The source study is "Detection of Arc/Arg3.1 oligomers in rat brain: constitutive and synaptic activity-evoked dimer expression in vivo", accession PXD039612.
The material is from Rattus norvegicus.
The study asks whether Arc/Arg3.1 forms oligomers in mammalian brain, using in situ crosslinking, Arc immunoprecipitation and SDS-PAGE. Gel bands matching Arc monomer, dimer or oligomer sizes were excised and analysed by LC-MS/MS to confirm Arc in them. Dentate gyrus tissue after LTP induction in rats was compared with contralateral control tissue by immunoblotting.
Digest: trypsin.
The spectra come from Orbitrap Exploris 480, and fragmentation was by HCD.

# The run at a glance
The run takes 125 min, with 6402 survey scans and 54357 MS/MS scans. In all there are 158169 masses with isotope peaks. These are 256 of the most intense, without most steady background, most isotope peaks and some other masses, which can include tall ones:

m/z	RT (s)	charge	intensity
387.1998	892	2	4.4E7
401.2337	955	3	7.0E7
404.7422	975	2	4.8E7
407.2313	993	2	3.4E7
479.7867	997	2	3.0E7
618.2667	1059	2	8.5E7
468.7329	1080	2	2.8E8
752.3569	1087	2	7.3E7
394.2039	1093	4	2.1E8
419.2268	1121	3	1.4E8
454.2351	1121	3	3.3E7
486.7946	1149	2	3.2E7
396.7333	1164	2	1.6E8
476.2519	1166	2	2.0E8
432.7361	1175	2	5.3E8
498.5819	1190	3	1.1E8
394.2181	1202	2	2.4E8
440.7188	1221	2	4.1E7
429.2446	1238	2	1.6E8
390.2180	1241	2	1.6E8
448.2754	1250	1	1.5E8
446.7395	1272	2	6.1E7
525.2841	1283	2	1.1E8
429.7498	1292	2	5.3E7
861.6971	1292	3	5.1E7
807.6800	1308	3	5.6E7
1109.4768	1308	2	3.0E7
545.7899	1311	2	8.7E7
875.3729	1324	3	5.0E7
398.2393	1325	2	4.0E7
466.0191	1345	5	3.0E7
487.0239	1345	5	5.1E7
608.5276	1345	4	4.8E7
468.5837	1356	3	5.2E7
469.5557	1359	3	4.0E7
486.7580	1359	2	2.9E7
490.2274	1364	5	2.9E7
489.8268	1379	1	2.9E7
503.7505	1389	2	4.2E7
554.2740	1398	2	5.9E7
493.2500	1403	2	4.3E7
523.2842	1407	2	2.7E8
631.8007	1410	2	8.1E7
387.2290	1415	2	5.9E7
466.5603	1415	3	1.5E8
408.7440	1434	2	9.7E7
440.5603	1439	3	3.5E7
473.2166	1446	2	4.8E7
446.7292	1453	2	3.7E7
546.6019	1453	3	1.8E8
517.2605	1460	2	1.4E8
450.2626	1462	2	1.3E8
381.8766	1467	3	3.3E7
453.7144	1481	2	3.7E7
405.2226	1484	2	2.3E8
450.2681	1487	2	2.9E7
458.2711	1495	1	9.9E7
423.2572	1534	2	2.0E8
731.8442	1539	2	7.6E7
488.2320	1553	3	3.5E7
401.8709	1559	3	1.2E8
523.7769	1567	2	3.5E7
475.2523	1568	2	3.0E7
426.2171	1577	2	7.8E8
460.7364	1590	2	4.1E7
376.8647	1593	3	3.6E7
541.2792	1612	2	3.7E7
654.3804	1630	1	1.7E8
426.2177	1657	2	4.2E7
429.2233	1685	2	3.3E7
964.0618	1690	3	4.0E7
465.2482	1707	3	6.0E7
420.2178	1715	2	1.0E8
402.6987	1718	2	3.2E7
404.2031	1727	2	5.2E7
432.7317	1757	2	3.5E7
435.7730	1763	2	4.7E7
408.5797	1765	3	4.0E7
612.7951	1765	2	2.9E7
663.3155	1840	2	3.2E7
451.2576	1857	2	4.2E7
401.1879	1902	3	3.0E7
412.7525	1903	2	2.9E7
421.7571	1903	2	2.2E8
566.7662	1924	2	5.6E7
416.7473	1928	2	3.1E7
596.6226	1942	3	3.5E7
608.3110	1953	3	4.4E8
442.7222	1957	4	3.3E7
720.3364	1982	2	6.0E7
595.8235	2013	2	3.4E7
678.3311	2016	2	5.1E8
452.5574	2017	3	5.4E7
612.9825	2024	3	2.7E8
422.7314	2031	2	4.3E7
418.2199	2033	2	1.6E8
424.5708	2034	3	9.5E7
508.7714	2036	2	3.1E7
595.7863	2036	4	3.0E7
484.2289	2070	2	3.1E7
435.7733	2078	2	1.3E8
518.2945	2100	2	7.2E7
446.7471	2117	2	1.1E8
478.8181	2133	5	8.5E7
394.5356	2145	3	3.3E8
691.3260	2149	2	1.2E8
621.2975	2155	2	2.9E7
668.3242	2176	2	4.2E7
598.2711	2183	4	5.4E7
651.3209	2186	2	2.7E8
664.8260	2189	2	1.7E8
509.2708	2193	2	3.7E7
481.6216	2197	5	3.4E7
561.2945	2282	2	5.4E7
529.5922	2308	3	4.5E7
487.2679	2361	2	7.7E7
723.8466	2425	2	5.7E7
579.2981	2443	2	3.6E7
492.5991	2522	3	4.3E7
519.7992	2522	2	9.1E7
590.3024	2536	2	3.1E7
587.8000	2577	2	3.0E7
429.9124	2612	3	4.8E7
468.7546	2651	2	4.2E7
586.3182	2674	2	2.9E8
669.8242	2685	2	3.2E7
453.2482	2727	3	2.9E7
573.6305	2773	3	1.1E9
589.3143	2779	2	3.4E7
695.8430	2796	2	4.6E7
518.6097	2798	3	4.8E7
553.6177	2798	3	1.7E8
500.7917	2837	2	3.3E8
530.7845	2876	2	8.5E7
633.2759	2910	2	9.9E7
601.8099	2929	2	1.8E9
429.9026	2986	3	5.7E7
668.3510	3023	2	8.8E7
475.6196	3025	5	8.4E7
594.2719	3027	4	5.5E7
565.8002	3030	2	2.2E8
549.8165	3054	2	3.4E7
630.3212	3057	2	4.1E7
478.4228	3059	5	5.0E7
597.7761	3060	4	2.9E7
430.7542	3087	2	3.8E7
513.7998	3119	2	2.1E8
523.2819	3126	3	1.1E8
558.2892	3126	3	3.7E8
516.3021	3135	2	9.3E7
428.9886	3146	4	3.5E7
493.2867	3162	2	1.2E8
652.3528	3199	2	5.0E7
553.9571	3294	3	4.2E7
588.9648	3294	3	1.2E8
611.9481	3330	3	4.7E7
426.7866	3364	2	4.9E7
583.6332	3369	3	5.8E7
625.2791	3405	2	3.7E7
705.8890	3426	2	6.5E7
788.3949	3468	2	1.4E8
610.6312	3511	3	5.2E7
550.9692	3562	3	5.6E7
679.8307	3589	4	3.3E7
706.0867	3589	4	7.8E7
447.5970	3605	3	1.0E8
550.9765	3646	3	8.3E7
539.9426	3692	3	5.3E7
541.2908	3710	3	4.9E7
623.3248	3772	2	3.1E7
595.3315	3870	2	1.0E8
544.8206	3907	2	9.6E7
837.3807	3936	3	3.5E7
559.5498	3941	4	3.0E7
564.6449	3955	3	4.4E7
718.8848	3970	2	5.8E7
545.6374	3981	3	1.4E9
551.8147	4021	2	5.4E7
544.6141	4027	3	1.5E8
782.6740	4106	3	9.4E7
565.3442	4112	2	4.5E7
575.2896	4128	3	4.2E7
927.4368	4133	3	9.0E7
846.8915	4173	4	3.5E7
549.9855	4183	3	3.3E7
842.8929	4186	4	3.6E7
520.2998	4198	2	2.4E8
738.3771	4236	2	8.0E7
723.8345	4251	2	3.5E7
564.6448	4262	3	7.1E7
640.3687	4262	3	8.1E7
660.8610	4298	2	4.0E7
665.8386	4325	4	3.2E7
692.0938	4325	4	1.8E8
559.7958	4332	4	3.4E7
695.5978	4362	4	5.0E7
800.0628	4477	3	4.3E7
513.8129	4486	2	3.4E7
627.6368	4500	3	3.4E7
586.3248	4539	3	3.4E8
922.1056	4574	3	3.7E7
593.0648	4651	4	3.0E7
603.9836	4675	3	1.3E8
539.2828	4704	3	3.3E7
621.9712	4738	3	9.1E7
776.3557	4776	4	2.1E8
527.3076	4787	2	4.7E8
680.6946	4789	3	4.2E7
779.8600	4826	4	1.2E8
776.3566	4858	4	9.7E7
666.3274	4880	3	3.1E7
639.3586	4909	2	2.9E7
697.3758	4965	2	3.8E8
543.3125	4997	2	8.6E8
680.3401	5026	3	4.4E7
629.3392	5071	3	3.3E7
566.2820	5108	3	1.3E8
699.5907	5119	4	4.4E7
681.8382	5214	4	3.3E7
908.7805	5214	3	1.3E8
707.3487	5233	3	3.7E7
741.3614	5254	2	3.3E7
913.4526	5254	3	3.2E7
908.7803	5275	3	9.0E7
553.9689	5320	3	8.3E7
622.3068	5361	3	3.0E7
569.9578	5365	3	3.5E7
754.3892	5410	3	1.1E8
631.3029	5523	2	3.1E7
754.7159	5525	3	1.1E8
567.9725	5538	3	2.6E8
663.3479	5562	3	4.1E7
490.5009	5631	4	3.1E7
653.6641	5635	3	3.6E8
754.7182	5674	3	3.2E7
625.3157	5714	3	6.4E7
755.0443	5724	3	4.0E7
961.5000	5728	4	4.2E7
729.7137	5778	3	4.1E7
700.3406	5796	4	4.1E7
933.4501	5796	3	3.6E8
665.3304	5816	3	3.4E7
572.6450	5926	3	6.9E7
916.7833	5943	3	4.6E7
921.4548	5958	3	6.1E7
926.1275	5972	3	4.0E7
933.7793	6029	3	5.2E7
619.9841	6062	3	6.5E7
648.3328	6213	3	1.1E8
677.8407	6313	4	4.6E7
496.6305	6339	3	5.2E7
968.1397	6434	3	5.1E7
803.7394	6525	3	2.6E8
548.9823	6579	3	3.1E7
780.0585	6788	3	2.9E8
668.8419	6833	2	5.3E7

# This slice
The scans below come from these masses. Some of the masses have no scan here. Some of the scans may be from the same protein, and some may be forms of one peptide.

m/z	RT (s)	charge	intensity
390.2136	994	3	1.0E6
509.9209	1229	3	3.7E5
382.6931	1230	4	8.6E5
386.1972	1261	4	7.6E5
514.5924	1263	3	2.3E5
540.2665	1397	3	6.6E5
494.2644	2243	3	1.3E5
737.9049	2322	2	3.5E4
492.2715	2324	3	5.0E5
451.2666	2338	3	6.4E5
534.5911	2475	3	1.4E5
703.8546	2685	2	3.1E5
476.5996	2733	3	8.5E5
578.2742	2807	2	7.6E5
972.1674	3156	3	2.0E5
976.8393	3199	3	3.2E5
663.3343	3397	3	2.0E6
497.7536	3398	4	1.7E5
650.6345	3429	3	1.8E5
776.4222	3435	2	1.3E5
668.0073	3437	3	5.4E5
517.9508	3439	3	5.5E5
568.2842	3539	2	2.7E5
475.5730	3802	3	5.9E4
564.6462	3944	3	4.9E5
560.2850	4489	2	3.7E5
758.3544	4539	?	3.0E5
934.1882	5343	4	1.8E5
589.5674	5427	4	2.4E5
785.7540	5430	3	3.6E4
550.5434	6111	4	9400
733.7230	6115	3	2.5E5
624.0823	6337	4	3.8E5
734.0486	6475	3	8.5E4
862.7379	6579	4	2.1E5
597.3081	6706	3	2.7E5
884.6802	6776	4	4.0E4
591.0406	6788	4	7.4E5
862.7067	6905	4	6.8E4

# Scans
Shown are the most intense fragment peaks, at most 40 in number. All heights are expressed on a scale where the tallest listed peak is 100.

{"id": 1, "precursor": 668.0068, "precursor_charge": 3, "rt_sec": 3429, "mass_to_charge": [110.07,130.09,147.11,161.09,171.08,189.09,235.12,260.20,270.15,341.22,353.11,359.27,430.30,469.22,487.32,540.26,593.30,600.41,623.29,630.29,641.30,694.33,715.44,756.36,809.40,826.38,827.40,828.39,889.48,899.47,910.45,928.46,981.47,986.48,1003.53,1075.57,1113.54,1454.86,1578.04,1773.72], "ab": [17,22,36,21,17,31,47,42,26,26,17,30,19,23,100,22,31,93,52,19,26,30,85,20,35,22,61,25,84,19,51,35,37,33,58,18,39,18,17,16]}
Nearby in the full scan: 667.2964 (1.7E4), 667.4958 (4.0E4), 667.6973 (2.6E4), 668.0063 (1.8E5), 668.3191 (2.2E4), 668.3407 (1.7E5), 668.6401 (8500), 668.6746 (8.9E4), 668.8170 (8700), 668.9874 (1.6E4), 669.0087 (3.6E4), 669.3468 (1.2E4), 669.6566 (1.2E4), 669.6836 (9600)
Rank 1: STVPHAYATANC(+71.04)DLGAVLK (strong, 90%)
Source protein: Dihydrolipoamide acetyltransferase component of pyruvate dehydrogenase complex (Pdhx, A0ABK0LDD1)
Assigned peaks:
mz,ion
110.07,imm H
130.09,y1-17
147.11,y1
161.09,a2
171.08,b2-18
189.09,b2
235.12,int PH
260.20,y2
270.15,b3-18
341.22,int LGAV
359.27,y3
430.30,y4
469.22,int PHAY
487.32,y5
540.26,int PHAYA
593.30,b6
600.41,y6
641.30,int PHAYAT
715.44,y7
756.36,b7
809.40,y15^2
827.40,b8
889.48,y8
910.45,b9-18
928.46,b9
981.47,b10-18
1003.53,y9
1113.54,b11

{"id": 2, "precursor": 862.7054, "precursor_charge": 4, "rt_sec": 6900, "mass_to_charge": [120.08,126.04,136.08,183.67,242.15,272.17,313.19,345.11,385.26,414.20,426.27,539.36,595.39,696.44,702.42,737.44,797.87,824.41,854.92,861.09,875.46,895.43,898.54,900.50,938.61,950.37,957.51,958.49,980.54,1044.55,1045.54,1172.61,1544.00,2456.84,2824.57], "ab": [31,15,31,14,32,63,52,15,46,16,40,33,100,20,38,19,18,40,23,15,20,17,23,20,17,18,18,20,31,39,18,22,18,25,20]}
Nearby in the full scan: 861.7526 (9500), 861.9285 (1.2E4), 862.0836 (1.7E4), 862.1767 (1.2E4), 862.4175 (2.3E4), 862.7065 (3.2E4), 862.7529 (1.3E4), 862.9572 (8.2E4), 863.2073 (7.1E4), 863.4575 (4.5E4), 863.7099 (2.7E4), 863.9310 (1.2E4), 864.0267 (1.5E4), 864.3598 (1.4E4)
Rank 1: LQALIYPVLQALDFNTPSYQQSM(+15.99)NTPILPR (strong, 90%)
Source protein: Neutral cholesterol ester hydrolase 1 (Nceh1, B2GV54)
Assigned peaks:
mz,ion
120.08,imm F
136.08,imm Y
242.15,b2
272.17,y2
313.19,b3
385.26,y3
426.27,b4
539.36,b5
595.39,y5
696.44,y6
702.42,b6
824.41,y14^2
898.54,b8
957.51,y8
1044.55,y9
1172.61,y10

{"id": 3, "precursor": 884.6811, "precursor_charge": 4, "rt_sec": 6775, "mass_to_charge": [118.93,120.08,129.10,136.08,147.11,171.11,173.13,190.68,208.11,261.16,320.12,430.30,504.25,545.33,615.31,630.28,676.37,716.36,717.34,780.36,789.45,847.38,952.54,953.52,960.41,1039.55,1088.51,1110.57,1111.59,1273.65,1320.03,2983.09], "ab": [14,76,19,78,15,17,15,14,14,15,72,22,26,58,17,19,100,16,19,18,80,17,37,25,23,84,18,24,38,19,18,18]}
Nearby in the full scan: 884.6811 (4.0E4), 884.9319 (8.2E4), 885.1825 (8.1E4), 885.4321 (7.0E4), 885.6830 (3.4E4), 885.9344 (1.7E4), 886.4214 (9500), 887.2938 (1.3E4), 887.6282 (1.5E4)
Rank 1: GDFLASLENDIKPAFGTNQEDYASYIMN(+0.98)GIIK (strong, 90%)
Source protein: Vesicle-fusing ATPase (Nsf, Q9QUL6)
Assigned peaks:
mz,ion
120.08,imm F
129.10,y1-18
136.08,imm Y
147.11,y1
171.11,int GI
261.16,int FL
320.12,b3
430.30,y4
504.25,b5
545.33,y5
676.37,y6
789.45,y7
1039.55,y9
1273.65,y11

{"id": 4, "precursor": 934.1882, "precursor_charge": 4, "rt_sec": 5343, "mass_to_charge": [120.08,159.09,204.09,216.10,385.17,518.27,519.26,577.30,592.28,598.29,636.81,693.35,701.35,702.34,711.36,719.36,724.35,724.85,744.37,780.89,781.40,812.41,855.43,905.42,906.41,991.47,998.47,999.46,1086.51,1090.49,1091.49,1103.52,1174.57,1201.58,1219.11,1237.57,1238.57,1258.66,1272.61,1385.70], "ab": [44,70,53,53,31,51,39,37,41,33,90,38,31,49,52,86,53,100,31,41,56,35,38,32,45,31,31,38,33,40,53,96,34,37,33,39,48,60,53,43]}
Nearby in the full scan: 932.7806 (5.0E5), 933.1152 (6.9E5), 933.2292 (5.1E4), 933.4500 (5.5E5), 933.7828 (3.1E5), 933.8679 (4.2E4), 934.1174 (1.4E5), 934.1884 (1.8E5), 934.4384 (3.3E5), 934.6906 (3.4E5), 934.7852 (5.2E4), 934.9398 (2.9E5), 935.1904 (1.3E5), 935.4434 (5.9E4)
Rank 1: SPSGPATLTSSSQALTETQTGQDWQAPDATPTLTNSS (strong, 90%)
Source protein: Glycogen synthase kinase-3 alpha (Gsk3a, P18265)
Assigned peaks:
mz,ion
159.09,imm W
385.17,int PDAT
598.29,b7
693.35,b8-18
701.35,y7-18
702.34,y7-17
711.36,b8
719.36,y7
812.41,b9
1086.51,y11-17
1103.52,y11
1174.57,y12
1201.58,b13
1272.61,b14
1385.70,b15

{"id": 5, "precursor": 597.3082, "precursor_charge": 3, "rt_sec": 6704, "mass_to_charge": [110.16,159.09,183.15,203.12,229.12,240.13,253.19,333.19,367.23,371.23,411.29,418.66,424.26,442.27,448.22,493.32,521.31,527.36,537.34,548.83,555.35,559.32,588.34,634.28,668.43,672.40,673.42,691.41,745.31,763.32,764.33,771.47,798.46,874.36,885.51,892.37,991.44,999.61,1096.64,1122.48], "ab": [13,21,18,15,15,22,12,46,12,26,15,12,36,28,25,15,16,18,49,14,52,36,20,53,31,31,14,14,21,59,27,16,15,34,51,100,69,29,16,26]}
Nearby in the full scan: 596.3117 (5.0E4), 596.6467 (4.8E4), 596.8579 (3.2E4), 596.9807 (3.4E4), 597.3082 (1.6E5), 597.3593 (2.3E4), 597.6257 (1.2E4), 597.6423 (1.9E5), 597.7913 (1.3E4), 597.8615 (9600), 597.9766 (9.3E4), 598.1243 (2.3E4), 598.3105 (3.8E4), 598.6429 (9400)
Rank 1: LGSLIALMVEEGEDWK (very strong, 98%)
Source protein: Dihydrolipoamide acetyltransferase component of pyruvate dehydrogenase complex (Pdhx, A0ABK0LDD1)
Assigned peaks:
mz,ion
159.09,imm W
229.12,int VE
240.13,b3-18
333.19,y2
371.23,b4
448.22,y3
527.36,a6
537.34,b6-18
555.35,b6
634.28,y5
668.43,b7
745.31,y6-18
763.32,y6
874.36,y7-18
892.37,y7
991.44,y8
1122.48,y9

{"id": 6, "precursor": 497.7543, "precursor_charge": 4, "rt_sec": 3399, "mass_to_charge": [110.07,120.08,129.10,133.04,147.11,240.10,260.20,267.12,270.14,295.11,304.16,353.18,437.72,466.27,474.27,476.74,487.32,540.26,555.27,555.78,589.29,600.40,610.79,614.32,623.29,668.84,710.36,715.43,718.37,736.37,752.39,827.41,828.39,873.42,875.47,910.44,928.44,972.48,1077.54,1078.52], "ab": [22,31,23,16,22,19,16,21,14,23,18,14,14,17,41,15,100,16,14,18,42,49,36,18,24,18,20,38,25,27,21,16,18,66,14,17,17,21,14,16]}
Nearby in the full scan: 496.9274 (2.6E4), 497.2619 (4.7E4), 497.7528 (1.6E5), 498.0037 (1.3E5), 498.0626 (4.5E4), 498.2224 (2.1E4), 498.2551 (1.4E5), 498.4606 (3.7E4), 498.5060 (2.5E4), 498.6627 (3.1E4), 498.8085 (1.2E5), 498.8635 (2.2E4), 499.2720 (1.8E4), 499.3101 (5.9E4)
Against scan 1, this peptide measures about 14.01 Da lighter. The peaks in common include that scan's b8, b9, y1, y2, y5, y6 and y7. Moved by the same mass: that scan's y8 to 875.47.
Rank 1: STVPHAYATANC(+57.02)DLGAVLK (strong, 90%)
Source protein: Dihydrolipoamide acetyltransferase component of pyruvate dehydrogenase complex (Pdhx, A0ABK0LDD1)
Assigned peaks:
mz,ion
110.07,imm H
129.10,y1-18
133.04,imm C(cam)
147.11,y1
260.20,y2
270.14,b3-18
487.32,y5
540.26,int PHAYA
600.40,y6
715.43,y7
827.41,b8
875.47,y8
910.44,b9-18
928.44,b9
972.48,y9-17

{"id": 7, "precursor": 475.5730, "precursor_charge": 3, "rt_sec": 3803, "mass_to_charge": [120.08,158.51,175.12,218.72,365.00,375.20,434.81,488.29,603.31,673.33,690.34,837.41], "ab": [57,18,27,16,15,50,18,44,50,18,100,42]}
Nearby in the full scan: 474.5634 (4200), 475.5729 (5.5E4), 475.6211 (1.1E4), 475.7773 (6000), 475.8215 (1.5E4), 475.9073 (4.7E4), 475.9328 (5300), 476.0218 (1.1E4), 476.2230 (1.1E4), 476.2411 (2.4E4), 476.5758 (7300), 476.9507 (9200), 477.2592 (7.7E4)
Rank 1: STSQALFSDLAER (very strong, 99%)
Source protein: Calcium uptake protein 3, mitochondrial (Micu3, A0A8I6A2H6)
Assigned peaks:
mz,ion
120.08,imm F
175.12,y1
375.20,y3
488.29,y4
603.31,y5
690.34,y6
837.41,y7

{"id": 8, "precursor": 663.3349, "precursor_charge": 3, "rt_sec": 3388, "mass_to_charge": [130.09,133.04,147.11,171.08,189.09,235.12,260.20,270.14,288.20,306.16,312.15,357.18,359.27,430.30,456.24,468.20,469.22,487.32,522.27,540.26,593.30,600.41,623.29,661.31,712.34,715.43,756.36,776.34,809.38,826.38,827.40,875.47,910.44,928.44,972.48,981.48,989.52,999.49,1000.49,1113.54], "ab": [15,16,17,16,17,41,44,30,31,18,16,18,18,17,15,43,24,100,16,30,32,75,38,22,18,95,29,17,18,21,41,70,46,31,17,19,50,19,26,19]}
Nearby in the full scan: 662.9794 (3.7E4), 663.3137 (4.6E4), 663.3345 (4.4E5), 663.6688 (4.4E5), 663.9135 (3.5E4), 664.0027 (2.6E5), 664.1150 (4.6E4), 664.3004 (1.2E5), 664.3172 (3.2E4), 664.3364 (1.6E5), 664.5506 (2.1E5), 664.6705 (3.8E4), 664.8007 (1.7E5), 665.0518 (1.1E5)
The same neutral mass as scan 6, in a different charge state and at about the same time. The peaks in common include that scan's b8, b9, y1, y2, y5, y6, y7 and y8.
Rank 1: STVPHAYATANC(+57.02)DLGAVLK (very strong, 99%)
Source protein: Dihydrolipoamide acetyltransferase component of pyruvate dehydrogenase complex (Pdhx, A0ABK0LDD1)
Assigned peaks:
mz,ion
130.09,y1-17
133.04,imm C(cam)
147.11,y1
171.08,b2-18
189.09,b2
235.12,int PH
260.20,y2
270.14,b3-18
306.16,int PHA
357.18,int DLGA
359.27,y3
430.30,y4
469.22,int PHAY
487.32,y5
522.27,b5
540.26,int PHAYA
593.30,b6
600.41,y6
715.43,y7
756.36,b7
809.38,b8-18
827.40,b8
875.47,y8
910.44,b9-18
928.44,b9
972.48,y9-17
981.48,b10-18
989.52,y9
999.49,b10
1113.54,b11

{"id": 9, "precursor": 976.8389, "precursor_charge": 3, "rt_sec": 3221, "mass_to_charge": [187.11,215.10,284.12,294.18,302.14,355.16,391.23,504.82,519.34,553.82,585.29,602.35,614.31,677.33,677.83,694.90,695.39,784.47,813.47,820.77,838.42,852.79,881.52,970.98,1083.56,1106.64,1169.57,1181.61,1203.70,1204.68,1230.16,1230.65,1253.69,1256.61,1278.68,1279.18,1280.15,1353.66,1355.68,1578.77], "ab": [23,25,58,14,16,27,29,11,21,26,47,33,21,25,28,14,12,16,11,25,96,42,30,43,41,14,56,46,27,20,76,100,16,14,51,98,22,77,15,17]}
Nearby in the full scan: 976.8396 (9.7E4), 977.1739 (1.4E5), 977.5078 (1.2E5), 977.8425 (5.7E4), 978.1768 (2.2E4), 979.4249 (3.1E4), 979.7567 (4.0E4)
Rank 1: DVSAPPPVPKPPAPPQPSPQTQTPC(+57.02)PAR(+14.02) (very weak, 35%)
Source protein: Dihydrolipoamide acetyltransferase component of pyruvate dehydrogenase complex (Pdhx, A0ABK0LDD1), if the peptide is right
Assigned peaks:
mz,ion
187.11,a2
215.10,b2
284.12,b3-18
294.18,int PPV
302.14,b3
355.16,b4-18
391.23,int PPPV
585.29,y10^2
614.31,y5
677.33,y12^2
677.83,y12^2 isotope
838.42,y15^2
970.98,y18^2
1083.56,y20^2
1169.57,y10
1181.61,y22^2
1230.16,y23^2
1253.69,b13
1256.61,y11
1278.68,y24^2
1279.18,y24^2 isotope
1353.66,y12
1578.77,y14

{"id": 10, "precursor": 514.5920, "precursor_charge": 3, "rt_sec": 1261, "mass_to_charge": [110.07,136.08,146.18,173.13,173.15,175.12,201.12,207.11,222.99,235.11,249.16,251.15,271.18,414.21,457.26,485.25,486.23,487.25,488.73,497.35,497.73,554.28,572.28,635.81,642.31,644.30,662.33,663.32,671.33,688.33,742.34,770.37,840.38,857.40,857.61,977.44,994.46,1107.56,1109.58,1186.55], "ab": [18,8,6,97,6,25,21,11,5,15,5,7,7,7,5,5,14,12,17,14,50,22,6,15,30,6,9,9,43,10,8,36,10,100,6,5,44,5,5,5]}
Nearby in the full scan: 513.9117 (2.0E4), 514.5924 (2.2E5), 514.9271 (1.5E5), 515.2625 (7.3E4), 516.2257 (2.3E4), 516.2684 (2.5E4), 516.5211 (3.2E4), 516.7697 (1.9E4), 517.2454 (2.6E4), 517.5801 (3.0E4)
Rank 1: SLAYIHSQGVC(+71.04)HR (moderate, 75%)
Source protein: Glycogen synthase kinase-3 alpha (Gsk3a, P18265), if the peptide is right
Assigned peaks:
mz,ion
110.07,imm H
136.08,imm Y
173.13,a2
175.12,y1
201.12,b2
207.11,int AY-28
235.11,int AY
251.15,int IH
414.21,int YIH
485.25,int AYIH
486.23,y3
488.73,y8-18^2
497.73,y8^2
554.28,y9^2
635.81,y10^2
642.31,y5
662.33,y11-18^2
671.33,y11^2
770.37,y6
840.38,y7-17
857.40,y7
977.44,y8-17
994.46,y8
1107.56,y9

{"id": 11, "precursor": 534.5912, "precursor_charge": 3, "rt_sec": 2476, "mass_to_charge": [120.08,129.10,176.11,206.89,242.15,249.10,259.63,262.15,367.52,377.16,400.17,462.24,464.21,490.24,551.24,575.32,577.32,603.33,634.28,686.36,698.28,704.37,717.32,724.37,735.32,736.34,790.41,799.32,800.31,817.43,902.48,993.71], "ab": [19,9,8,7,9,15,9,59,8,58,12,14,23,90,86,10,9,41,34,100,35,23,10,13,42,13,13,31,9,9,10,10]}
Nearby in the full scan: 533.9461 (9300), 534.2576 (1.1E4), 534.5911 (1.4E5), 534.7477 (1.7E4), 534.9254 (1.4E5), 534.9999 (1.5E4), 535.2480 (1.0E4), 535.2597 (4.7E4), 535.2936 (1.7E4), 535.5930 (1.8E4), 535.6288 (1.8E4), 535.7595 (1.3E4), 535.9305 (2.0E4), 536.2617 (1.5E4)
Rank 1: (-17.03)-QHQLITVTM(+15.99)SSDSR (very strong, 99%)
Source protein: Dihydrolipoamide acetyltransferase component of pyruvate dehydrogenase complex (Pdhx, A0ABK0LDD1)
Assigned peaks:
mz,ion
242.15,int QL
249.10,b2
262.15,y2
377.16,b3
400.17,y7^2
462.24,a4
464.21,y4
490.24,b4
551.24,y5
603.33,b5
634.28,y6-64
686.36,b6-18
698.28,y6
704.37,b6
735.32,y7-64
799.32,y7

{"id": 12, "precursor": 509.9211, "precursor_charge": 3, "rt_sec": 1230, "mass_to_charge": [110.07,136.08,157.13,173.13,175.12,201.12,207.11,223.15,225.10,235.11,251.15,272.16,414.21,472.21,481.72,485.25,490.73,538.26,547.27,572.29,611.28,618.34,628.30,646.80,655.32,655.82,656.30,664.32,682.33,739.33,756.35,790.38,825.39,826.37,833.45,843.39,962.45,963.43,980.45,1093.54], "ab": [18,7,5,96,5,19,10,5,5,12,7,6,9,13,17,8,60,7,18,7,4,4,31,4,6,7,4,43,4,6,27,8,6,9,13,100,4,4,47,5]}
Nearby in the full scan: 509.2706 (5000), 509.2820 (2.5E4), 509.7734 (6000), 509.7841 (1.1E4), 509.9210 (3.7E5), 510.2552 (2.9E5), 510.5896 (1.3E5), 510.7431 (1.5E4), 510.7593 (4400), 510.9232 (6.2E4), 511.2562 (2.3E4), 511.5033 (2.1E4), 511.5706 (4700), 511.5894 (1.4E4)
Rank 1: SLAYIHSQGVC(+57.02)HR (very strong, 99%)
Source protein: Glycogen synthase kinase-3 alpha (Gsk3a, P18265)
Assigned peaks:
mz,ion
110.07,imm H
136.08,imm Y
173.13,a2
175.12,y1
201.12,b2
207.11,int AY-28
223.15,int IH-28
225.10,int HS
235.11,int AY
251.15,int IH
272.16,b3
414.21,int YIH
472.21,y3
481.72,y8-18^2
485.25,int AYIH
490.73,y8^2
538.26,y9-18^2
547.27,y9^2
611.28,y5-17
628.30,y5
655.32,y11-18^2
655.82,y11-18^2 isotope
664.32,y11^2
739.33,y6-17
756.35,y6
825.39,y7-18
826.37,y7-17
843.39,y7
963.43,y8-17
980.45,y8
1093.54,y9

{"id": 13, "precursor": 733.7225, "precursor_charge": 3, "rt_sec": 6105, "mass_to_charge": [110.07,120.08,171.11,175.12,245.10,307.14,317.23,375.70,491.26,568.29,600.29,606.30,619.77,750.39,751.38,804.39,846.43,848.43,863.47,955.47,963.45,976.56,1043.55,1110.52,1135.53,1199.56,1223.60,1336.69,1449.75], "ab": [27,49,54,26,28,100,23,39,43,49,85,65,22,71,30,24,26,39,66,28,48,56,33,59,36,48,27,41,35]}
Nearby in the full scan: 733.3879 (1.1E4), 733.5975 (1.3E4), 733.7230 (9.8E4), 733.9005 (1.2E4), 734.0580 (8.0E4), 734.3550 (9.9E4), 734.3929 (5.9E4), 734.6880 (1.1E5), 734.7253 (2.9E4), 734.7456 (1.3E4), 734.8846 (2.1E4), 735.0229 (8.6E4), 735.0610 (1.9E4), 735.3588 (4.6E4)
Rank 1: LGANSGLHIIIFDEIDAIC(+57.02)K (very strong, 99%)
Source protein: Vesicle-fusing ATPase (Nsf, Q9QUL6)
Assigned peaks:
mz,ion
110.07,imm H
120.08,imm F
171.11,b2
307.14,y2
375.70,b8^2
491.26,y4
606.30,y5
750.39,b8
846.43,b9-17
848.43,y7
863.47,b9
963.45,y8
976.56,b10
1043.55,y19^2
1110.52,y9
1223.60,y10
1336.69,y11
1449.75,y12

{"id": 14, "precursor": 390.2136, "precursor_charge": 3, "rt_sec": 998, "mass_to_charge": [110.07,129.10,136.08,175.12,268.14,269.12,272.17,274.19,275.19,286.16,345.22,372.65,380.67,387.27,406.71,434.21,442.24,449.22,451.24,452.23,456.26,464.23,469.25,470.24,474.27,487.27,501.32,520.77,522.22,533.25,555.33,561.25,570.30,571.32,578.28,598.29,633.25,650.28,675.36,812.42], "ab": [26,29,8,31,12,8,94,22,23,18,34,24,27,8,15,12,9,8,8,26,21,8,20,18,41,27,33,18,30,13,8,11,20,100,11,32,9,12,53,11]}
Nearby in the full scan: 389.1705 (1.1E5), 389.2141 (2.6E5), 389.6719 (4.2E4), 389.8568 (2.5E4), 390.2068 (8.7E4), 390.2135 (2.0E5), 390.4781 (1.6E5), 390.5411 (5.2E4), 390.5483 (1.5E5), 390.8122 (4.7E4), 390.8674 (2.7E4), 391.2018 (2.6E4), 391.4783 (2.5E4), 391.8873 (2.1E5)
Rank 1: KLDHC(+71.04)NIVR (strong, 90%)
Source protein: Glycogen synthase kinase-3 alpha (Gsk3a, P18265) (or a close relative)
Assigned peaks:
mz,ion
110.07,imm H
175.12,y1
274.19,y2
387.27,y3
406.71,y6^2
464.23,y7^2
501.32,y4
520.77,y8^2
675.36,y5
812.42,y6

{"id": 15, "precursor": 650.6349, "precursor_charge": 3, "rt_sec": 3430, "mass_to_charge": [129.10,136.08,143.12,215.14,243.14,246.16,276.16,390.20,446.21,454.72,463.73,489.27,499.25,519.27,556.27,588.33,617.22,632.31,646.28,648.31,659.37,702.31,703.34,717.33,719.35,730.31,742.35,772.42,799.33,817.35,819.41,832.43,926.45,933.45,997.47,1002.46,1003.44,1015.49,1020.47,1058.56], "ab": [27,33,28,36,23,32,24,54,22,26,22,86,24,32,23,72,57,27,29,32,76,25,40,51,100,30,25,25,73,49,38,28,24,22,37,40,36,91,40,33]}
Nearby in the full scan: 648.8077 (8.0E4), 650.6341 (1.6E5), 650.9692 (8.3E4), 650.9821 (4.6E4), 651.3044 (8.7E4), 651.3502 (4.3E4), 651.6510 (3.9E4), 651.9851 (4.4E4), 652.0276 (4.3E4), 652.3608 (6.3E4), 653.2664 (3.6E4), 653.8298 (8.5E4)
Rank 1: unassigned

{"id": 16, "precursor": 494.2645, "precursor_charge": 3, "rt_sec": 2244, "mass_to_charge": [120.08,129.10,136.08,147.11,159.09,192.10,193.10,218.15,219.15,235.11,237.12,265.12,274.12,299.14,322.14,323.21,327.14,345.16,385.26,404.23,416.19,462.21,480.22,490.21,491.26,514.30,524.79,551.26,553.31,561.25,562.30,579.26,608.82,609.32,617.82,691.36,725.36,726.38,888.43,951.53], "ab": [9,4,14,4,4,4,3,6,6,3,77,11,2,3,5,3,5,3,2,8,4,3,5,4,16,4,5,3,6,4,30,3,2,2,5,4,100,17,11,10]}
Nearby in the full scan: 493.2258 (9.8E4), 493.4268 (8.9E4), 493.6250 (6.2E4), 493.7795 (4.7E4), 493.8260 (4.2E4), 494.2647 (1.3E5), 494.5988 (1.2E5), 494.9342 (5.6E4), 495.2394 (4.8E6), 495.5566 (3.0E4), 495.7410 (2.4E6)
Rank 1: VFEGPPKPDEPLR (very strong, 99%)
Source protein: Neutral cholesterol ester hydrolase 1 (Nceh1, B2GV54)
Assigned peaks:
mz,ion
120.08,imm F
219.15,a2
385.26,y3
514.30,y4
524.79,y9^2
553.31,y10^2
608.82,y11-18^2
609.32,y11-17^2
617.82,y11^2
691.36,y12^2
726.38,y6
951.53,y8

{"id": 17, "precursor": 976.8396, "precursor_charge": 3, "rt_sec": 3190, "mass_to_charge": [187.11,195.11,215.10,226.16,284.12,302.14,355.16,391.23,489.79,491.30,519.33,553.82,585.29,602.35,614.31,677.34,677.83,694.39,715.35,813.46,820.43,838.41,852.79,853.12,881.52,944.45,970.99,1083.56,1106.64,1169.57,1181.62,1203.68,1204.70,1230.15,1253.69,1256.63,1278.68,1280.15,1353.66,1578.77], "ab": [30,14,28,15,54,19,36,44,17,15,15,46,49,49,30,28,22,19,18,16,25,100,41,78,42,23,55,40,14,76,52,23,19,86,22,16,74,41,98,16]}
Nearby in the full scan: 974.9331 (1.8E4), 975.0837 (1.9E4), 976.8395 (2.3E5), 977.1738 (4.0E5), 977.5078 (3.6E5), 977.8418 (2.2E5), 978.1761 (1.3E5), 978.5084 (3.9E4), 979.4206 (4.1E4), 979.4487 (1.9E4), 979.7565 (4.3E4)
Rank 1: DVSAPPPVPKPPAPPQPSPQTQTPC(+71.04)PAR (moderate, 70%)
Source protein: Dihydrolipoamide acetyltransferase component of pyruvate dehydrogenase complex (Pdhx, A0ABK0LDD1), if the peptide is right
Assigned peaks:
mz,ion
187.11,a2
195.11,int PP
215.10,b2
226.16,int PK
284.12,b3-18
302.14,b3
355.16,b4-18
391.23,int PPPV
491.30,int PKPPA
519.33,int PPVPK
585.29,y10^2
614.31,y5
677.34,y12^2
715.35,y6
838.41,y15^2
944.45,y8
970.99,y18^2
1083.56,y20^2
1169.57,y10
1181.62,y22^2
1230.15,y23^2
1253.69,b13
1256.63,y11
1278.68,y24^2
1353.66,y12
1578.77,y14

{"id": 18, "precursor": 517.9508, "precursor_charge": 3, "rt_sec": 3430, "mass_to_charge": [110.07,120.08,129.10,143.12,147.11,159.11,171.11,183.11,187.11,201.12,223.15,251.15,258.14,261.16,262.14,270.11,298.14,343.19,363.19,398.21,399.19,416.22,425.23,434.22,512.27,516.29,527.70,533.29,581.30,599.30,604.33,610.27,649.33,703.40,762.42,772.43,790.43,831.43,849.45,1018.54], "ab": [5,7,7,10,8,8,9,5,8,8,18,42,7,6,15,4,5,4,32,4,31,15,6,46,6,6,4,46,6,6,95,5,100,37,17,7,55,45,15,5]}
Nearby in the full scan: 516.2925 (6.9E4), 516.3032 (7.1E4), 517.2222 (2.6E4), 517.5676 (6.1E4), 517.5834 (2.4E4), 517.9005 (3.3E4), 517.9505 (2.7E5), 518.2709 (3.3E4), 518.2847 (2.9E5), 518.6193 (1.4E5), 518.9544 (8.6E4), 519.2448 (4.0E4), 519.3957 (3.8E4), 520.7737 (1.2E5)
Rank 1: HLPSVDISVAVATDK (very strong, 99%)
Source protein: Dihydrolipoamide acetyltransferase component of pyruvate dehydrogenase complex (Pdhx, A0ABK0LDD1)
Assigned peaks:
mz,ion
110.07,imm H
129.10,y1-18
143.12,int VA-28
147.11,y1
159.11,int SV-28
171.11,int VA
183.11,int IS-18
187.11,int SV
201.12,int IS
223.15,a2
251.15,b2
258.14,y5-18^2
262.14,y2
343.19,y7-18^2
363.19,y3
399.19,int PSVD
416.22,y4-18
425.23,b8^2
434.22,y4
512.27,precursor-17^3
516.29,b5-18
533.29,y5
599.30,int PSVDIS
604.33,y6
649.33,b6
703.40,y7
762.42,b7
772.43,y8-18
790.43,y8
831.43,b8-18
849.45,b8
1018.54,y10

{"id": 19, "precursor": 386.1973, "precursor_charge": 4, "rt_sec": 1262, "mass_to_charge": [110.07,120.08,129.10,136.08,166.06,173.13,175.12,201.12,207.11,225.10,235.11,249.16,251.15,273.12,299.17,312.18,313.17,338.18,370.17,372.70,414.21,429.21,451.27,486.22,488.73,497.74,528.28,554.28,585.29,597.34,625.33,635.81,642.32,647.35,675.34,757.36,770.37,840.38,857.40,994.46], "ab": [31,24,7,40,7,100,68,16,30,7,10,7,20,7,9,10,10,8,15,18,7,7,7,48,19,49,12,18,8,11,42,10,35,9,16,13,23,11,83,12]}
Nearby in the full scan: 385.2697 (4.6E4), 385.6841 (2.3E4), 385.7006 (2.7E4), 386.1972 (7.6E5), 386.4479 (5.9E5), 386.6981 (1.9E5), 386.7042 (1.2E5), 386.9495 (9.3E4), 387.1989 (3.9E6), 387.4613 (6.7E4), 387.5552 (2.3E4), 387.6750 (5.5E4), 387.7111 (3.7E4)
Against scan 12, this peptide measures about 14.02 Da heavier. The peaks in common include scan 12's b2 and y1. Shifted by that mass: that scan's y3 to 486.22, y5 to 642.32, y6 to 770.37, y7 to 857.40, y8 to 994.46.
Rank 1: SLAYIHSQGVC(+71.04)HR (strong, 90%)
Source protein: Glycogen synthase kinase-3 alpha (Gsk3a, P18265)
Assigned peaks:
mz,ion
110.07,imm H
136.08,imm Y
173.13,a2
175.12,y1
201.12,b2
207.11,int AY-28
225.10,int HS
235.11,int AY
251.15,int IH
273.12,int SQG
312.18,y2
338.18,int IHS
414.21,int YIH
429.21,y7^2
486.22,y3
488.73,y8-18^2
497.74,y8^2
554.28,y9^2
585.29,y4
635.81,y10^2
642.32,y5
770.37,y6
840.38,y7-17
857.40,y7
994.46,y8

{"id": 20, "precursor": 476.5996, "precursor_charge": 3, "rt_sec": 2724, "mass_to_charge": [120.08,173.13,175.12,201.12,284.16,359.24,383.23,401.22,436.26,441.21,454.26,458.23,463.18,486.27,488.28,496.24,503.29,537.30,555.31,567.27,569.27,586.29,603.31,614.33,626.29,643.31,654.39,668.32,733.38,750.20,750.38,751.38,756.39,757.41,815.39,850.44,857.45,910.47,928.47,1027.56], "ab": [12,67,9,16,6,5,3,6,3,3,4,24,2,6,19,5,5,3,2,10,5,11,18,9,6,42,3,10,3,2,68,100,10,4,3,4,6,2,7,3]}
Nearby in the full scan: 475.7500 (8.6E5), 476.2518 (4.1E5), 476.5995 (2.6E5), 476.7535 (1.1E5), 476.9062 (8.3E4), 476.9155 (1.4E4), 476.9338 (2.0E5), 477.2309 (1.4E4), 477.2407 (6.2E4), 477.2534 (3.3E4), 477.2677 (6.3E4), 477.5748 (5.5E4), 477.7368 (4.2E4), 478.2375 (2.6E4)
Rank 1: VTTVVATLGQGPER (very strong, 99%)
Source protein: Glycogen synthase kinase-3 alpha (Gsk3a, P18265)
Assigned peaks:
mz,ion
173.13,a2
175.12,y1
201.12,b2
284.16,b3-18
383.23,b4-18
441.21,y4-17
458.23,y4
569.27,y5-17
586.29,y5
614.33,y12^2
626.29,y6-17
643.31,y6
654.39,b7-18
756.39,y7
857.45,y8
910.47,y9-18
928.47,y9
1027.56,b11
Probable second peptide in the scan: TVFDEAIR, charge 2, m/z 475.75; its peaks: y3 359.24, y4 488.28, y5 603.31, y6 750.38

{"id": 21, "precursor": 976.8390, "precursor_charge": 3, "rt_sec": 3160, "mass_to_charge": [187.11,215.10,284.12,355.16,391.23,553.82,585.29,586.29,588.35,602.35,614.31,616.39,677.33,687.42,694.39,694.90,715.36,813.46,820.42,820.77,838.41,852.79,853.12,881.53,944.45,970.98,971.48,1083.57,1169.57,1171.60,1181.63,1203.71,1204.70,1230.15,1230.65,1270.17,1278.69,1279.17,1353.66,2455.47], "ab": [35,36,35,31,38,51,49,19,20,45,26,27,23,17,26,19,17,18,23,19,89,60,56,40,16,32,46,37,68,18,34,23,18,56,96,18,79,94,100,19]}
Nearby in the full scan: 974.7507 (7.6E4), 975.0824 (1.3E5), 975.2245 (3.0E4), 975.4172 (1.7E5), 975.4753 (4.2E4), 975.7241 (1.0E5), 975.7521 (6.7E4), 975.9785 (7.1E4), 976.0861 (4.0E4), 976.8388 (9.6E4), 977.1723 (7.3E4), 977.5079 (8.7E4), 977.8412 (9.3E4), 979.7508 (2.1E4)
Rank 1: DVSAPPPVPKPPAPPQPSPQTQTPC(+57.02)PAR(+14.02) (very weak, 35%)
Source protein: Dihydrolipoamide acetyltransferase component of pyruvate dehydrogenase complex (Pdhx, A0ABK0LDD1), if the peptide is right
Assigned peaks:
mz,ion
187.11,a2
215.10,b2
284.12,b3-18
355.16,b4-18
391.23,int PPPV
585.29,y10^2
588.35,int PKPPAP
614.31,y5
616.39,int PPPVPK
677.33,y12^2
715.36,y6
838.41,y15^2
944.45,y8
970.98,y18^2
971.48,y18^2 isotope
1083.57,y20^2
1169.57,y10
1181.63,y22^2
1230.15,y23^2
1230.65,y23^2 isotope
1270.17,y24-17^2
1278.69,y24^2
1353.66,y12

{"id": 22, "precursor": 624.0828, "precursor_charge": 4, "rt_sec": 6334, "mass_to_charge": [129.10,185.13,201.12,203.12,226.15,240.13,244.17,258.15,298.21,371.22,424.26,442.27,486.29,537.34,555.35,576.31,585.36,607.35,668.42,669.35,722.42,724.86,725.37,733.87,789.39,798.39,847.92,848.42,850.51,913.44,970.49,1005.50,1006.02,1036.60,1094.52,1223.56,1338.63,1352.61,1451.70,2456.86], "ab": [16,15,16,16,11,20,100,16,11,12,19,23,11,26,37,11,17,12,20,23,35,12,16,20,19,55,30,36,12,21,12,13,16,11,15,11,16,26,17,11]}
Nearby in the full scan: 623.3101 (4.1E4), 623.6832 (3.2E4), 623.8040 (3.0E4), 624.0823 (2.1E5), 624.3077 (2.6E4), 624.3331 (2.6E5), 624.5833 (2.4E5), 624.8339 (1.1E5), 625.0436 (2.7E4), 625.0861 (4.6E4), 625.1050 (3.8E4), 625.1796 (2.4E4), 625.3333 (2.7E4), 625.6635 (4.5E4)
Compared with scan 5, the neutral mass is about 703.40 Da heavier. Shared peaks include scan 5's b4, b6 and b7. Shifted by that mass: that scan's y2 to 1036.60 (y8 here).
Rank 1: LGSLIALMVEEGEDWKHVEIPK (very strong, 98%)
Source protein: Dihydrolipoamide acetyltransferase component of pyruvate dehydrogenase complex (Pdhx, A0ABK0LDD1)
Assigned peaks:
mz,ion
129.10,y1-18
185.13,int IA
201.12,int SL
226.15,y2-18
240.13,b3-18
244.17,y2
258.15,b3
298.21,int LIA
371.22,b4
486.29,y4
537.34,b6-18
555.35,b6
576.31,y9^2
585.36,y5
668.42,b7
669.35,y11^2
722.42,y6
724.86,y12-18^2
725.37,y12-17^2
733.87,y12^2
789.39,y13-18^2
798.39,y13^2
847.92,y14^2
848.42,y14^2 isotope
850.51,y7
913.44,y15^2
1005.50,y17^2
1036.60,y8

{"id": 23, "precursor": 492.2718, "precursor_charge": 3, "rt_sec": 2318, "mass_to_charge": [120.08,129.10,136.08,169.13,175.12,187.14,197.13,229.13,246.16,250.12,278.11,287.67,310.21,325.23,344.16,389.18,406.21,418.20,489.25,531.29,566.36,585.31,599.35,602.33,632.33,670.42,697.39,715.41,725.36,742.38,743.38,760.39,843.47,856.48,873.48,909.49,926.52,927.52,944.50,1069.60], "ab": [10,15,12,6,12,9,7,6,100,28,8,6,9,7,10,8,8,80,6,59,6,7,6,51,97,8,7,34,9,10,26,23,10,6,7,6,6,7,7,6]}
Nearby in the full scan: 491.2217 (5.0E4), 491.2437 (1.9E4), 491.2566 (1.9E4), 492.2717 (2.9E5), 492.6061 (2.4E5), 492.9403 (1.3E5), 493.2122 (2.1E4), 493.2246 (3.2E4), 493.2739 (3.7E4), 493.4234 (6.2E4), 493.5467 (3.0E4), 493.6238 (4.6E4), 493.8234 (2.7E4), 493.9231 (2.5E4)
Rank 1: NYKPVLQTIGDAR (very strong, 99%)
Source protein: Neutral cholesterol ester hydrolase 1 (Nceh1, B2GV54)
Assigned peaks:
mz,ion
136.08,imm Y
169.13,int PV-28
175.12,y1
197.13,int PV
229.13,y2-17
246.16,y2
250.12,a2
278.11,b2
310.21,int PVL
325.23,int KPV
389.18,b3-17
406.21,b3
418.20,y4
531.29,y5
585.31,b5-17
599.35,y11^2
602.33,b5
632.33,y6
715.41,b6
742.38,y7-18
760.39,y7
843.47,b7
873.48,y8
1069.60,y10

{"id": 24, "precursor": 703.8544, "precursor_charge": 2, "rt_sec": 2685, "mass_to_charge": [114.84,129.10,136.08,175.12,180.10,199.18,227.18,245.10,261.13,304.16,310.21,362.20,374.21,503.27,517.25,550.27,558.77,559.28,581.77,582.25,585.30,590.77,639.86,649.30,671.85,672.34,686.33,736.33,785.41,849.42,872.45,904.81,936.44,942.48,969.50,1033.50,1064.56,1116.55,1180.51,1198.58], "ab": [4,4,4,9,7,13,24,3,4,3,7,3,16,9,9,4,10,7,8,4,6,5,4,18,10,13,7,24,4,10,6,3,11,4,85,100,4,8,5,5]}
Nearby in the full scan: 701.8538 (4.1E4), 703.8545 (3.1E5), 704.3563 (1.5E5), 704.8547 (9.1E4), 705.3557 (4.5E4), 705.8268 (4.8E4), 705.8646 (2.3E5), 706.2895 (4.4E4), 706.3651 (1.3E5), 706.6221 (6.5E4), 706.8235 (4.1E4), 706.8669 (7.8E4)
Rank 1: ILM(+15.99)PSLSPTM(+15.99)ER (very strong, 99%)
Source protein: Dihydrolipoamide acetyltransferase component of pyruvate dehydrogenase complex (Pdhx, A0ABK0LDD1)
Assigned peaks:
mz,ion
175.12,y1
199.18,a2
227.18,b2
245.10,int M(+15.99)P
261.13,int LM(+15.99)
304.16,y2
310.21,b3-64
374.21,b3
517.25,y9^2
581.77,y10-18^2
582.25,y10-17^2
585.30,y5-64
590.77,y10^2
649.30,y5
671.85,precursor-64^2
736.33,y6
785.41,y7-64
849.42,y7
872.45,y8-64
936.44,y8
969.50,y9-64
1033.50,y9

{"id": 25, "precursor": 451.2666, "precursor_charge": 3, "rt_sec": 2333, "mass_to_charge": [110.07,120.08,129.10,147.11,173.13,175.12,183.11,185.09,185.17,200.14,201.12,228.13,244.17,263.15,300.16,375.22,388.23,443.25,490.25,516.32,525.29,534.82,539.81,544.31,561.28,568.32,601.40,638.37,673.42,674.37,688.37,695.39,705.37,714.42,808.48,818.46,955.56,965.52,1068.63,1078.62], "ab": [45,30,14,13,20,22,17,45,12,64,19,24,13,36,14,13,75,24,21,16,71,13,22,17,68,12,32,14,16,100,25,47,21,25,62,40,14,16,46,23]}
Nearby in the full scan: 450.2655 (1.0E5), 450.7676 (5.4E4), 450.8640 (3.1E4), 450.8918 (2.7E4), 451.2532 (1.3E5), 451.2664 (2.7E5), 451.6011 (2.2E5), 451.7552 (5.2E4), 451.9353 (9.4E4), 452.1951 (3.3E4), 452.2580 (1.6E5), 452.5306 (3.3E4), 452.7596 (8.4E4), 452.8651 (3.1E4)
Rank 1: VTMLVLGLHNVR (moderate, 75%)
Assigned peaks:
mz,ion
110.07,imm H
173.13,a2
175.12,y1
183.11,b2-18
201.12,b2
263.15,y4^2
388.23,y3
516.32,a5
525.29,y4
539.81,b10^2
544.31,b5
638.37,y5
695.39,y6
714.42,b7
808.48,y7

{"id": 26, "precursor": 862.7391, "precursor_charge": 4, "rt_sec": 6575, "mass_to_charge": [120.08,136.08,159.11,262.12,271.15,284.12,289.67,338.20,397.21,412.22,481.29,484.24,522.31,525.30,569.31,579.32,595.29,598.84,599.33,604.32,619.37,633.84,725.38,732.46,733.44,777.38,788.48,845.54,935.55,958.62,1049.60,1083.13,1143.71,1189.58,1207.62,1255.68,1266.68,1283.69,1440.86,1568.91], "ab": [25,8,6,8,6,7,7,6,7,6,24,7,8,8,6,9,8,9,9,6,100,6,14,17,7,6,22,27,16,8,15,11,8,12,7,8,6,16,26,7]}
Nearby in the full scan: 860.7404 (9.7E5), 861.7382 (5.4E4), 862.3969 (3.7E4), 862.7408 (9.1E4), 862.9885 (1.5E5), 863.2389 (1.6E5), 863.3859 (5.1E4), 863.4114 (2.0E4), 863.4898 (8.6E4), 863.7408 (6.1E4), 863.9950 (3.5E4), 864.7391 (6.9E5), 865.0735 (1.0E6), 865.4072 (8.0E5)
Rank 1: NRPLPPLFNFSPGELSIQPSLNAILIPPHLR (very strong, 99%)
Source protein: Glycogen synthase kinase-3 alpha (Gsk3a, P18265)
Assigned peaks:
mz,ion
120.08,imm F
262.12,int FN
271.15,b2
284.12,int PGE
289.67,b5^2
338.20,b6^2
397.21,int PGEL
412.22,int PSLN
481.29,b4
522.31,y4
525.30,b9^2
569.31,int PPLFN
598.84,b10^2
599.33,b10^2 isotope
619.37,y5
633.84,b11-17^2
732.46,y6
788.48,b7
845.54,y7
935.55,b8
958.62,y8
1049.60,b9
1083.13,y20^2
1143.71,y10
1266.68,b11-17
1283.69,b11
1440.86,y13
1568.91,y14

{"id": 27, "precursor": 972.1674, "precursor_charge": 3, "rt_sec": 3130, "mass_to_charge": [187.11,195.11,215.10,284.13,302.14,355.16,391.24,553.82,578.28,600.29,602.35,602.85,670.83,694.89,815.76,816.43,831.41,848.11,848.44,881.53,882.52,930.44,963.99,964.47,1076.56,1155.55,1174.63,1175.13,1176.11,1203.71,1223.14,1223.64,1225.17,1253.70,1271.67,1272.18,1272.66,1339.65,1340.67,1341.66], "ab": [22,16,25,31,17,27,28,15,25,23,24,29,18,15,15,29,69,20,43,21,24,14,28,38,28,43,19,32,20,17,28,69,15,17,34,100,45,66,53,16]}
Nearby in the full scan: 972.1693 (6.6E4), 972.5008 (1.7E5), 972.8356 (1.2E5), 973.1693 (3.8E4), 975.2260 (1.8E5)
Rank 1: DVSAPPPVPKPPAPPQPSPQTQTPC(+57.02)PAR (strong, 90%)
Source protein: Dihydrolipoamide acetyltransferase component of pyruvate dehydrogenase complex (Pdhx, A0ABK0LDD1)
Assigned peaks:
mz,ion
187.11,a2
195.11,int PP
215.10,b2
284.13,b3-18
302.14,b3
355.16,b4-18
391.24,int PPPV
578.28,y10^2
600.29,y5
831.41,y15^2
930.44,y8
963.99,y18^2
1076.56,y20^2
1155.55,y10
1174.63,y22^2
1175.13,y22^2 isotope
1223.14,y23^2
1223.64,y23^2 isotope
1253.70,b13
1271.67,y24^2
1272.18,y24^2 isotope
1339.65,y12

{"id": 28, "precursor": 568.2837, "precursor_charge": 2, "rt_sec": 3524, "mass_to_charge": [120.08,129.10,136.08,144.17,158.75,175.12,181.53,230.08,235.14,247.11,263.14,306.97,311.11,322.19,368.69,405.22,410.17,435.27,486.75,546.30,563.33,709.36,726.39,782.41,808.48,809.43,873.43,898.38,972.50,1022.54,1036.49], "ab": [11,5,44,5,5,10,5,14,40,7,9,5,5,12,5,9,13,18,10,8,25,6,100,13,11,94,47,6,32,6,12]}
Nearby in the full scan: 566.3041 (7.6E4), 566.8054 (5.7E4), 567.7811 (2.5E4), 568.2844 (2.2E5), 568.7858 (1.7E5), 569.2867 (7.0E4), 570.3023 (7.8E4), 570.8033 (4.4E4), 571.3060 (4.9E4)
Rank 1: VYM(+15.99)YQLFR (very strong, 99%)
Source protein: Glycogen synthase kinase-3 alpha (Gsk3a, P18265)
Assigned peaks:
mz,ion
120.08,imm F
136.08,imm Y
175.12,y1
235.14,a2
263.14,b2
311.11,int YM(+15.99)
322.19,y2
410.17,b3
435.27,y3
546.30,y4-17
563.33,y4
726.39,y5
809.43,y6-64
873.43,y6
972.50,y7-64
1036.49,y7

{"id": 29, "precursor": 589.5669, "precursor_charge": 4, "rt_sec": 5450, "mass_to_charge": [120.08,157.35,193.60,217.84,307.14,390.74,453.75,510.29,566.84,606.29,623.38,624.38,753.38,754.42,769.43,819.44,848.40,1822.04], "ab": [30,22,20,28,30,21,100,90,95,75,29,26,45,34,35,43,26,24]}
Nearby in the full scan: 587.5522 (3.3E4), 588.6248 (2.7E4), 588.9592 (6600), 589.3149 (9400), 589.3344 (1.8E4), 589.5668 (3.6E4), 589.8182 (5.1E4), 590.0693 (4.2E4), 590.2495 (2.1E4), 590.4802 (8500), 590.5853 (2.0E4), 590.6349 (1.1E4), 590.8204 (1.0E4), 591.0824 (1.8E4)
Against scan 13, this peptide measures about 156.09 Da heavier. The peaks in common include that scan's y2 and y5. Shifted by that mass, divided by the ion's charge: that scan's b8^2 to 453.75 (b9^2 here).
Rank 1: RLGANSGLHIIIFDEIDAIC(+57.02)K (strong, 90%)
Source protein: Vesicle-fusing ATPase (Nsf, Q9QUL6)
Assigned peaks:
mz,ion
120.08,imm F
307.14,y2
453.75,b9^2
510.29,b10^2
566.84,b11^2
606.29,y5
623.38,b12^2
754.42,b14^2
769.43,b8

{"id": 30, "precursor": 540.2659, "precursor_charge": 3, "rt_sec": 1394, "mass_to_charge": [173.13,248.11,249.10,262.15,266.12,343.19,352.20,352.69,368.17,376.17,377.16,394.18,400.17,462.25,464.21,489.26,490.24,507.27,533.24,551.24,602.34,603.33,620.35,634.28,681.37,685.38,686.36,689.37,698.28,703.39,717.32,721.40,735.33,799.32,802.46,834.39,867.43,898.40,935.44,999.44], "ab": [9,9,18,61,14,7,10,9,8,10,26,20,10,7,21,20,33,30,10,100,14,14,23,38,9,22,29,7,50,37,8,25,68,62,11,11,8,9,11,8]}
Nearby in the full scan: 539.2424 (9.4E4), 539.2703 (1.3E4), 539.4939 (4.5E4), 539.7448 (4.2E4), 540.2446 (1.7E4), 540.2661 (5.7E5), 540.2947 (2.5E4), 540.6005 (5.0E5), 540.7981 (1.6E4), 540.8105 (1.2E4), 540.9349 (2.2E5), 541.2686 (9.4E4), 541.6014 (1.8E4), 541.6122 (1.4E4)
Against scan 11, this peptide measures about 17.02 Da heavier. The peaks in common include that scan's y2, y4, y5, y6, y7 and y7^2. Shifted by that mass: that scan's b2 to 266.12, b3 to 394.18, b4 to 507.27, b5 to 620.35, b6 to 721.40.
Rank 1: QHQLITVTM(+15.99)SSDSR (very strong, 99%)
Source protein: Dihydrolipoamide acetyltransferase component of pyruvate dehydrogenase complex (Pdhx, A0ABK0LDD1)
Assigned peaks:
mz,ion
248.11,b2-18
249.10,b2-17
262.15,y2
266.12,b2
352.20,b6-18^2
352.69,b6-17^2
368.17,y7-64^2
376.17,b3-18
377.16,b3-17
394.18,b3
400.17,y7^2
464.21,y4
489.26,b4-18
490.24,b4-17
507.27,b4
533.24,y5-18
551.24,y5
602.34,b5-18
603.33,b5-17
620.35,b5
634.28,y6-64
698.28,y6
703.39,b6-18
721.40,b6
735.33,y7-64
799.32,y7
802.46,b7-18
834.39,y8-64
898.40,y8
935.44,y9-64
999.44,y9

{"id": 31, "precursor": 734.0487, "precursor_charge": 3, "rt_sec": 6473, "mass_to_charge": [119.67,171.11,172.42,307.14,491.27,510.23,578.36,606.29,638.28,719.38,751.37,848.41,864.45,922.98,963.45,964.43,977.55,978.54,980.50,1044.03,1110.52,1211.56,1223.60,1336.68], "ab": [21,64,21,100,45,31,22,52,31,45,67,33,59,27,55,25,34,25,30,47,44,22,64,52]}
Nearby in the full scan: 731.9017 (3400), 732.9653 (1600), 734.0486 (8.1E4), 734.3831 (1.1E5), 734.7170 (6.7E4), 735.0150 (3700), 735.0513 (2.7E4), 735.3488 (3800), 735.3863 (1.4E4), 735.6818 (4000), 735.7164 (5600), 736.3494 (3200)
Rank 1: LGAN(+0.98)SGLHIIIFDEIDAIC(+57.02)K (weak, 40%)
Source protein: Vesicle-fusing ATPase (Nsf, Q9QUL6), if the peptide is right
Assigned peaks:
mz,ion
171.11,b2
307.14,y2
491.27,y4
606.29,y5
719.38,y6
751.37,b8
848.41,y7
864.45,b9
963.45,y8
977.55,b10
1044.03,y19^2
1110.52,y9
1223.60,y10
1336.68,y11

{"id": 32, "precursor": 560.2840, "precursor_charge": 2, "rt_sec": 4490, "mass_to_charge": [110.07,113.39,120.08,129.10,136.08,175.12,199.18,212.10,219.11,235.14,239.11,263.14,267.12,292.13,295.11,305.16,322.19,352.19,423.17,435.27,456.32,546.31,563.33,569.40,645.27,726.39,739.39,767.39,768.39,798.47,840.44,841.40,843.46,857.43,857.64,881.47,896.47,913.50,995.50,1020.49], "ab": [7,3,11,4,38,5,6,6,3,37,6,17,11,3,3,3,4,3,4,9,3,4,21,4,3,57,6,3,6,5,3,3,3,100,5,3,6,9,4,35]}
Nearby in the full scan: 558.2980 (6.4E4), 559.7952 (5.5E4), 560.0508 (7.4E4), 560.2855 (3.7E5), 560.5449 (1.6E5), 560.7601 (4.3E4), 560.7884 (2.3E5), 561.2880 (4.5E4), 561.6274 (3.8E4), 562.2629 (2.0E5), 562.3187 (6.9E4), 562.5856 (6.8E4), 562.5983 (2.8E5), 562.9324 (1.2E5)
Relative to scan 28, this peptide measures about 16.00 Da lighter. Recurring here: scan 28's b2, y1, y2, y3, y4 and y5. Moved by the same mass: scan 28's y6 to 857.43, y7 to 1020.49.
Rank 1: VYMYQLFR (very strong, 99%)
Source protein: Glycogen synthase kinase-3 alpha (Gsk3a, P18265)
Assigned peaks:
mz,ion
120.08,imm F
136.08,imm Y
175.12,y1
235.14,a2
263.14,b2
267.12,int YM-28
292.13,int YQ
295.11,int YM
305.16,y2-17
322.19,y2
423.17,int MYQ
435.27,y3
546.31,y4-17
563.33,y4
726.39,y5
857.43,y6
1020.49,y7

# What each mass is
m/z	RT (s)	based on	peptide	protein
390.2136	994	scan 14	KLDHC(+71.04)NIVR	Gsk3a (or a close relative)
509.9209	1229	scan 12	SLAYIHSQGVC(+57.02)HR	Gsk3a
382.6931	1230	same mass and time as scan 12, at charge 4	SLAYIHSQGVC(+57.02)HR	Gsk3a
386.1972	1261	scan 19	SLAYIHSQGVC(+71.04)HR	Gsk3a
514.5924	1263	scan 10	SLAYIHSQGVC(+71.04)HR (uncertain)	Gsk3a, if the peptide is right
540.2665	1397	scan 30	QHQLITVTM(+15.99)SSDSR	Pdhx
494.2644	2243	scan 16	VFEGPPKPDEPLR	Nceh1
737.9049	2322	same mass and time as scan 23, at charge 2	NYKPVLQTIGDAR	Nceh1
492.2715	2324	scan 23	NYKPVLQTIGDAR	Nceh1
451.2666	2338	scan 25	VTMLVLGLHNVR (uncertain)	-
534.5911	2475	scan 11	(-17.03)-QHQLITVTM(+15.99)SSDSR	Pdhx
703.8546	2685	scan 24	ILM(+15.99)PSLSPTM(+15.99)ER	Pdhx
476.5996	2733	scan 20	VTTVVATLGQGPER	Gsk3a
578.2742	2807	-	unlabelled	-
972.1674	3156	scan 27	DVSAPPPVPKPPAPPQPSPQTQTPC(+57.02)PAR	Pdhx
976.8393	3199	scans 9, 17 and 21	DVSAPPPVPKPPAPPQPSPQTQTPC(+71.04)PAR (uncertain)	Pdhx, if the peptide is right
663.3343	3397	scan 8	STVPHAYATANC(+57.02)DLGAVLK	Pdhx
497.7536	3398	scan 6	STVPHAYATANC(+57.02)DLGAVLK	Pdhx
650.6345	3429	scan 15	unlabelled	-
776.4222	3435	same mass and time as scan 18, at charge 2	HLPSVDISVAVATDK	Pdhx
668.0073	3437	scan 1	STVPHAYATANC(+71.04)DLGAVLK	Pdhx
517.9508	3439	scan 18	HLPSVDISVAVATDK	Pdhx
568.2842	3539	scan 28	VYM(+15.99)YQLFR	Gsk3a
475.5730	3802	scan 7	STSQALFSDLAER	Micu3
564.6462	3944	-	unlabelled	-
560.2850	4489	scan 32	VYMYQLFR	Gsk3a
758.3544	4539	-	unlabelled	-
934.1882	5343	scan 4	SPSGPATLTSSSQALTETQTGQDWQAPDATPTLTNSS	Gsk3a
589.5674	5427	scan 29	RLGANSGLHIIIFDEIDAIC(+57.02)K	Nsf
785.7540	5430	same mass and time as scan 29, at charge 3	RLGANSGLHIIIFDEIDAIC(+57.02)K	Nsf
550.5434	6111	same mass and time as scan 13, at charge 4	LGANSGLHIIIFDEIDAIC(+57.02)K	Nsf
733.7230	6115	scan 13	LGANSGLHIIIFDEIDAIC(+57.02)K	Nsf
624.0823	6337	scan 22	LGSLIALMVEEGEDWKHVEIPK	Pdhx
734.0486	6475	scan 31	LGAN(+0.98)SGLHIIIFDEIDAIC(+57.02)K (only a guess)	Nsf, if the peptide is right
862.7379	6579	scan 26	NRPLPPLFNFSPGELSIQPSLNAILIPPHLR	Gsk3a
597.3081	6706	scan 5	LGSLIALMVEEGEDWK	Pdhx
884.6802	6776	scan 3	GDFLASLENDIKPAFGTNQEDYASYIMN(+0.98)GIIK	Nsf
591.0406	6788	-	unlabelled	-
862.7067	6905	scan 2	LQALIYPVLQALDFNTPSYQQSM(+15.99)NTPILPR	Nceh1

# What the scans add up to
- Scans 1, 5, 6, 8, 11, 18, 22, 24, 27 and 30: 7 peptides of Dihydrolipoamide acetyltransferase component of pyruvate dehydrogenase complex (Pdhx, A0ABK0LDD1). These scans cover residues 91-102, 156-205, 330-348, 391-405 and 497-510 of its 535 residues. Scans 9, 17 and 21 may belong here too.
- Scans 2, 16 and 23: 3 peptides of Neutral cholesterol ester hydrolase 1 (Nceh1, B2GV54). These scans cover residues 94-106, 216-245 and 299-311 of its 408 residues.
- Scans 3, 13 and 29: 3 peptides of Vesicle-fusing ATPase (Nsf, Q9QUL6). These scans cover residues 315-335 and 478-509 of its 744 residues. Scan 31 may belong here too.
- Scans 4, 12, 14, 19, 20, 26, 28 and 32: 6 peptides of Glycogen synthase kinase-3 alpha (Gsk3a, P18265). These scans cover residues 100-113, 166-174, 223-243 and 416-483 of its 483 residues. 1 of the peptides could also come from a close relative. Scan 10 may belong here too.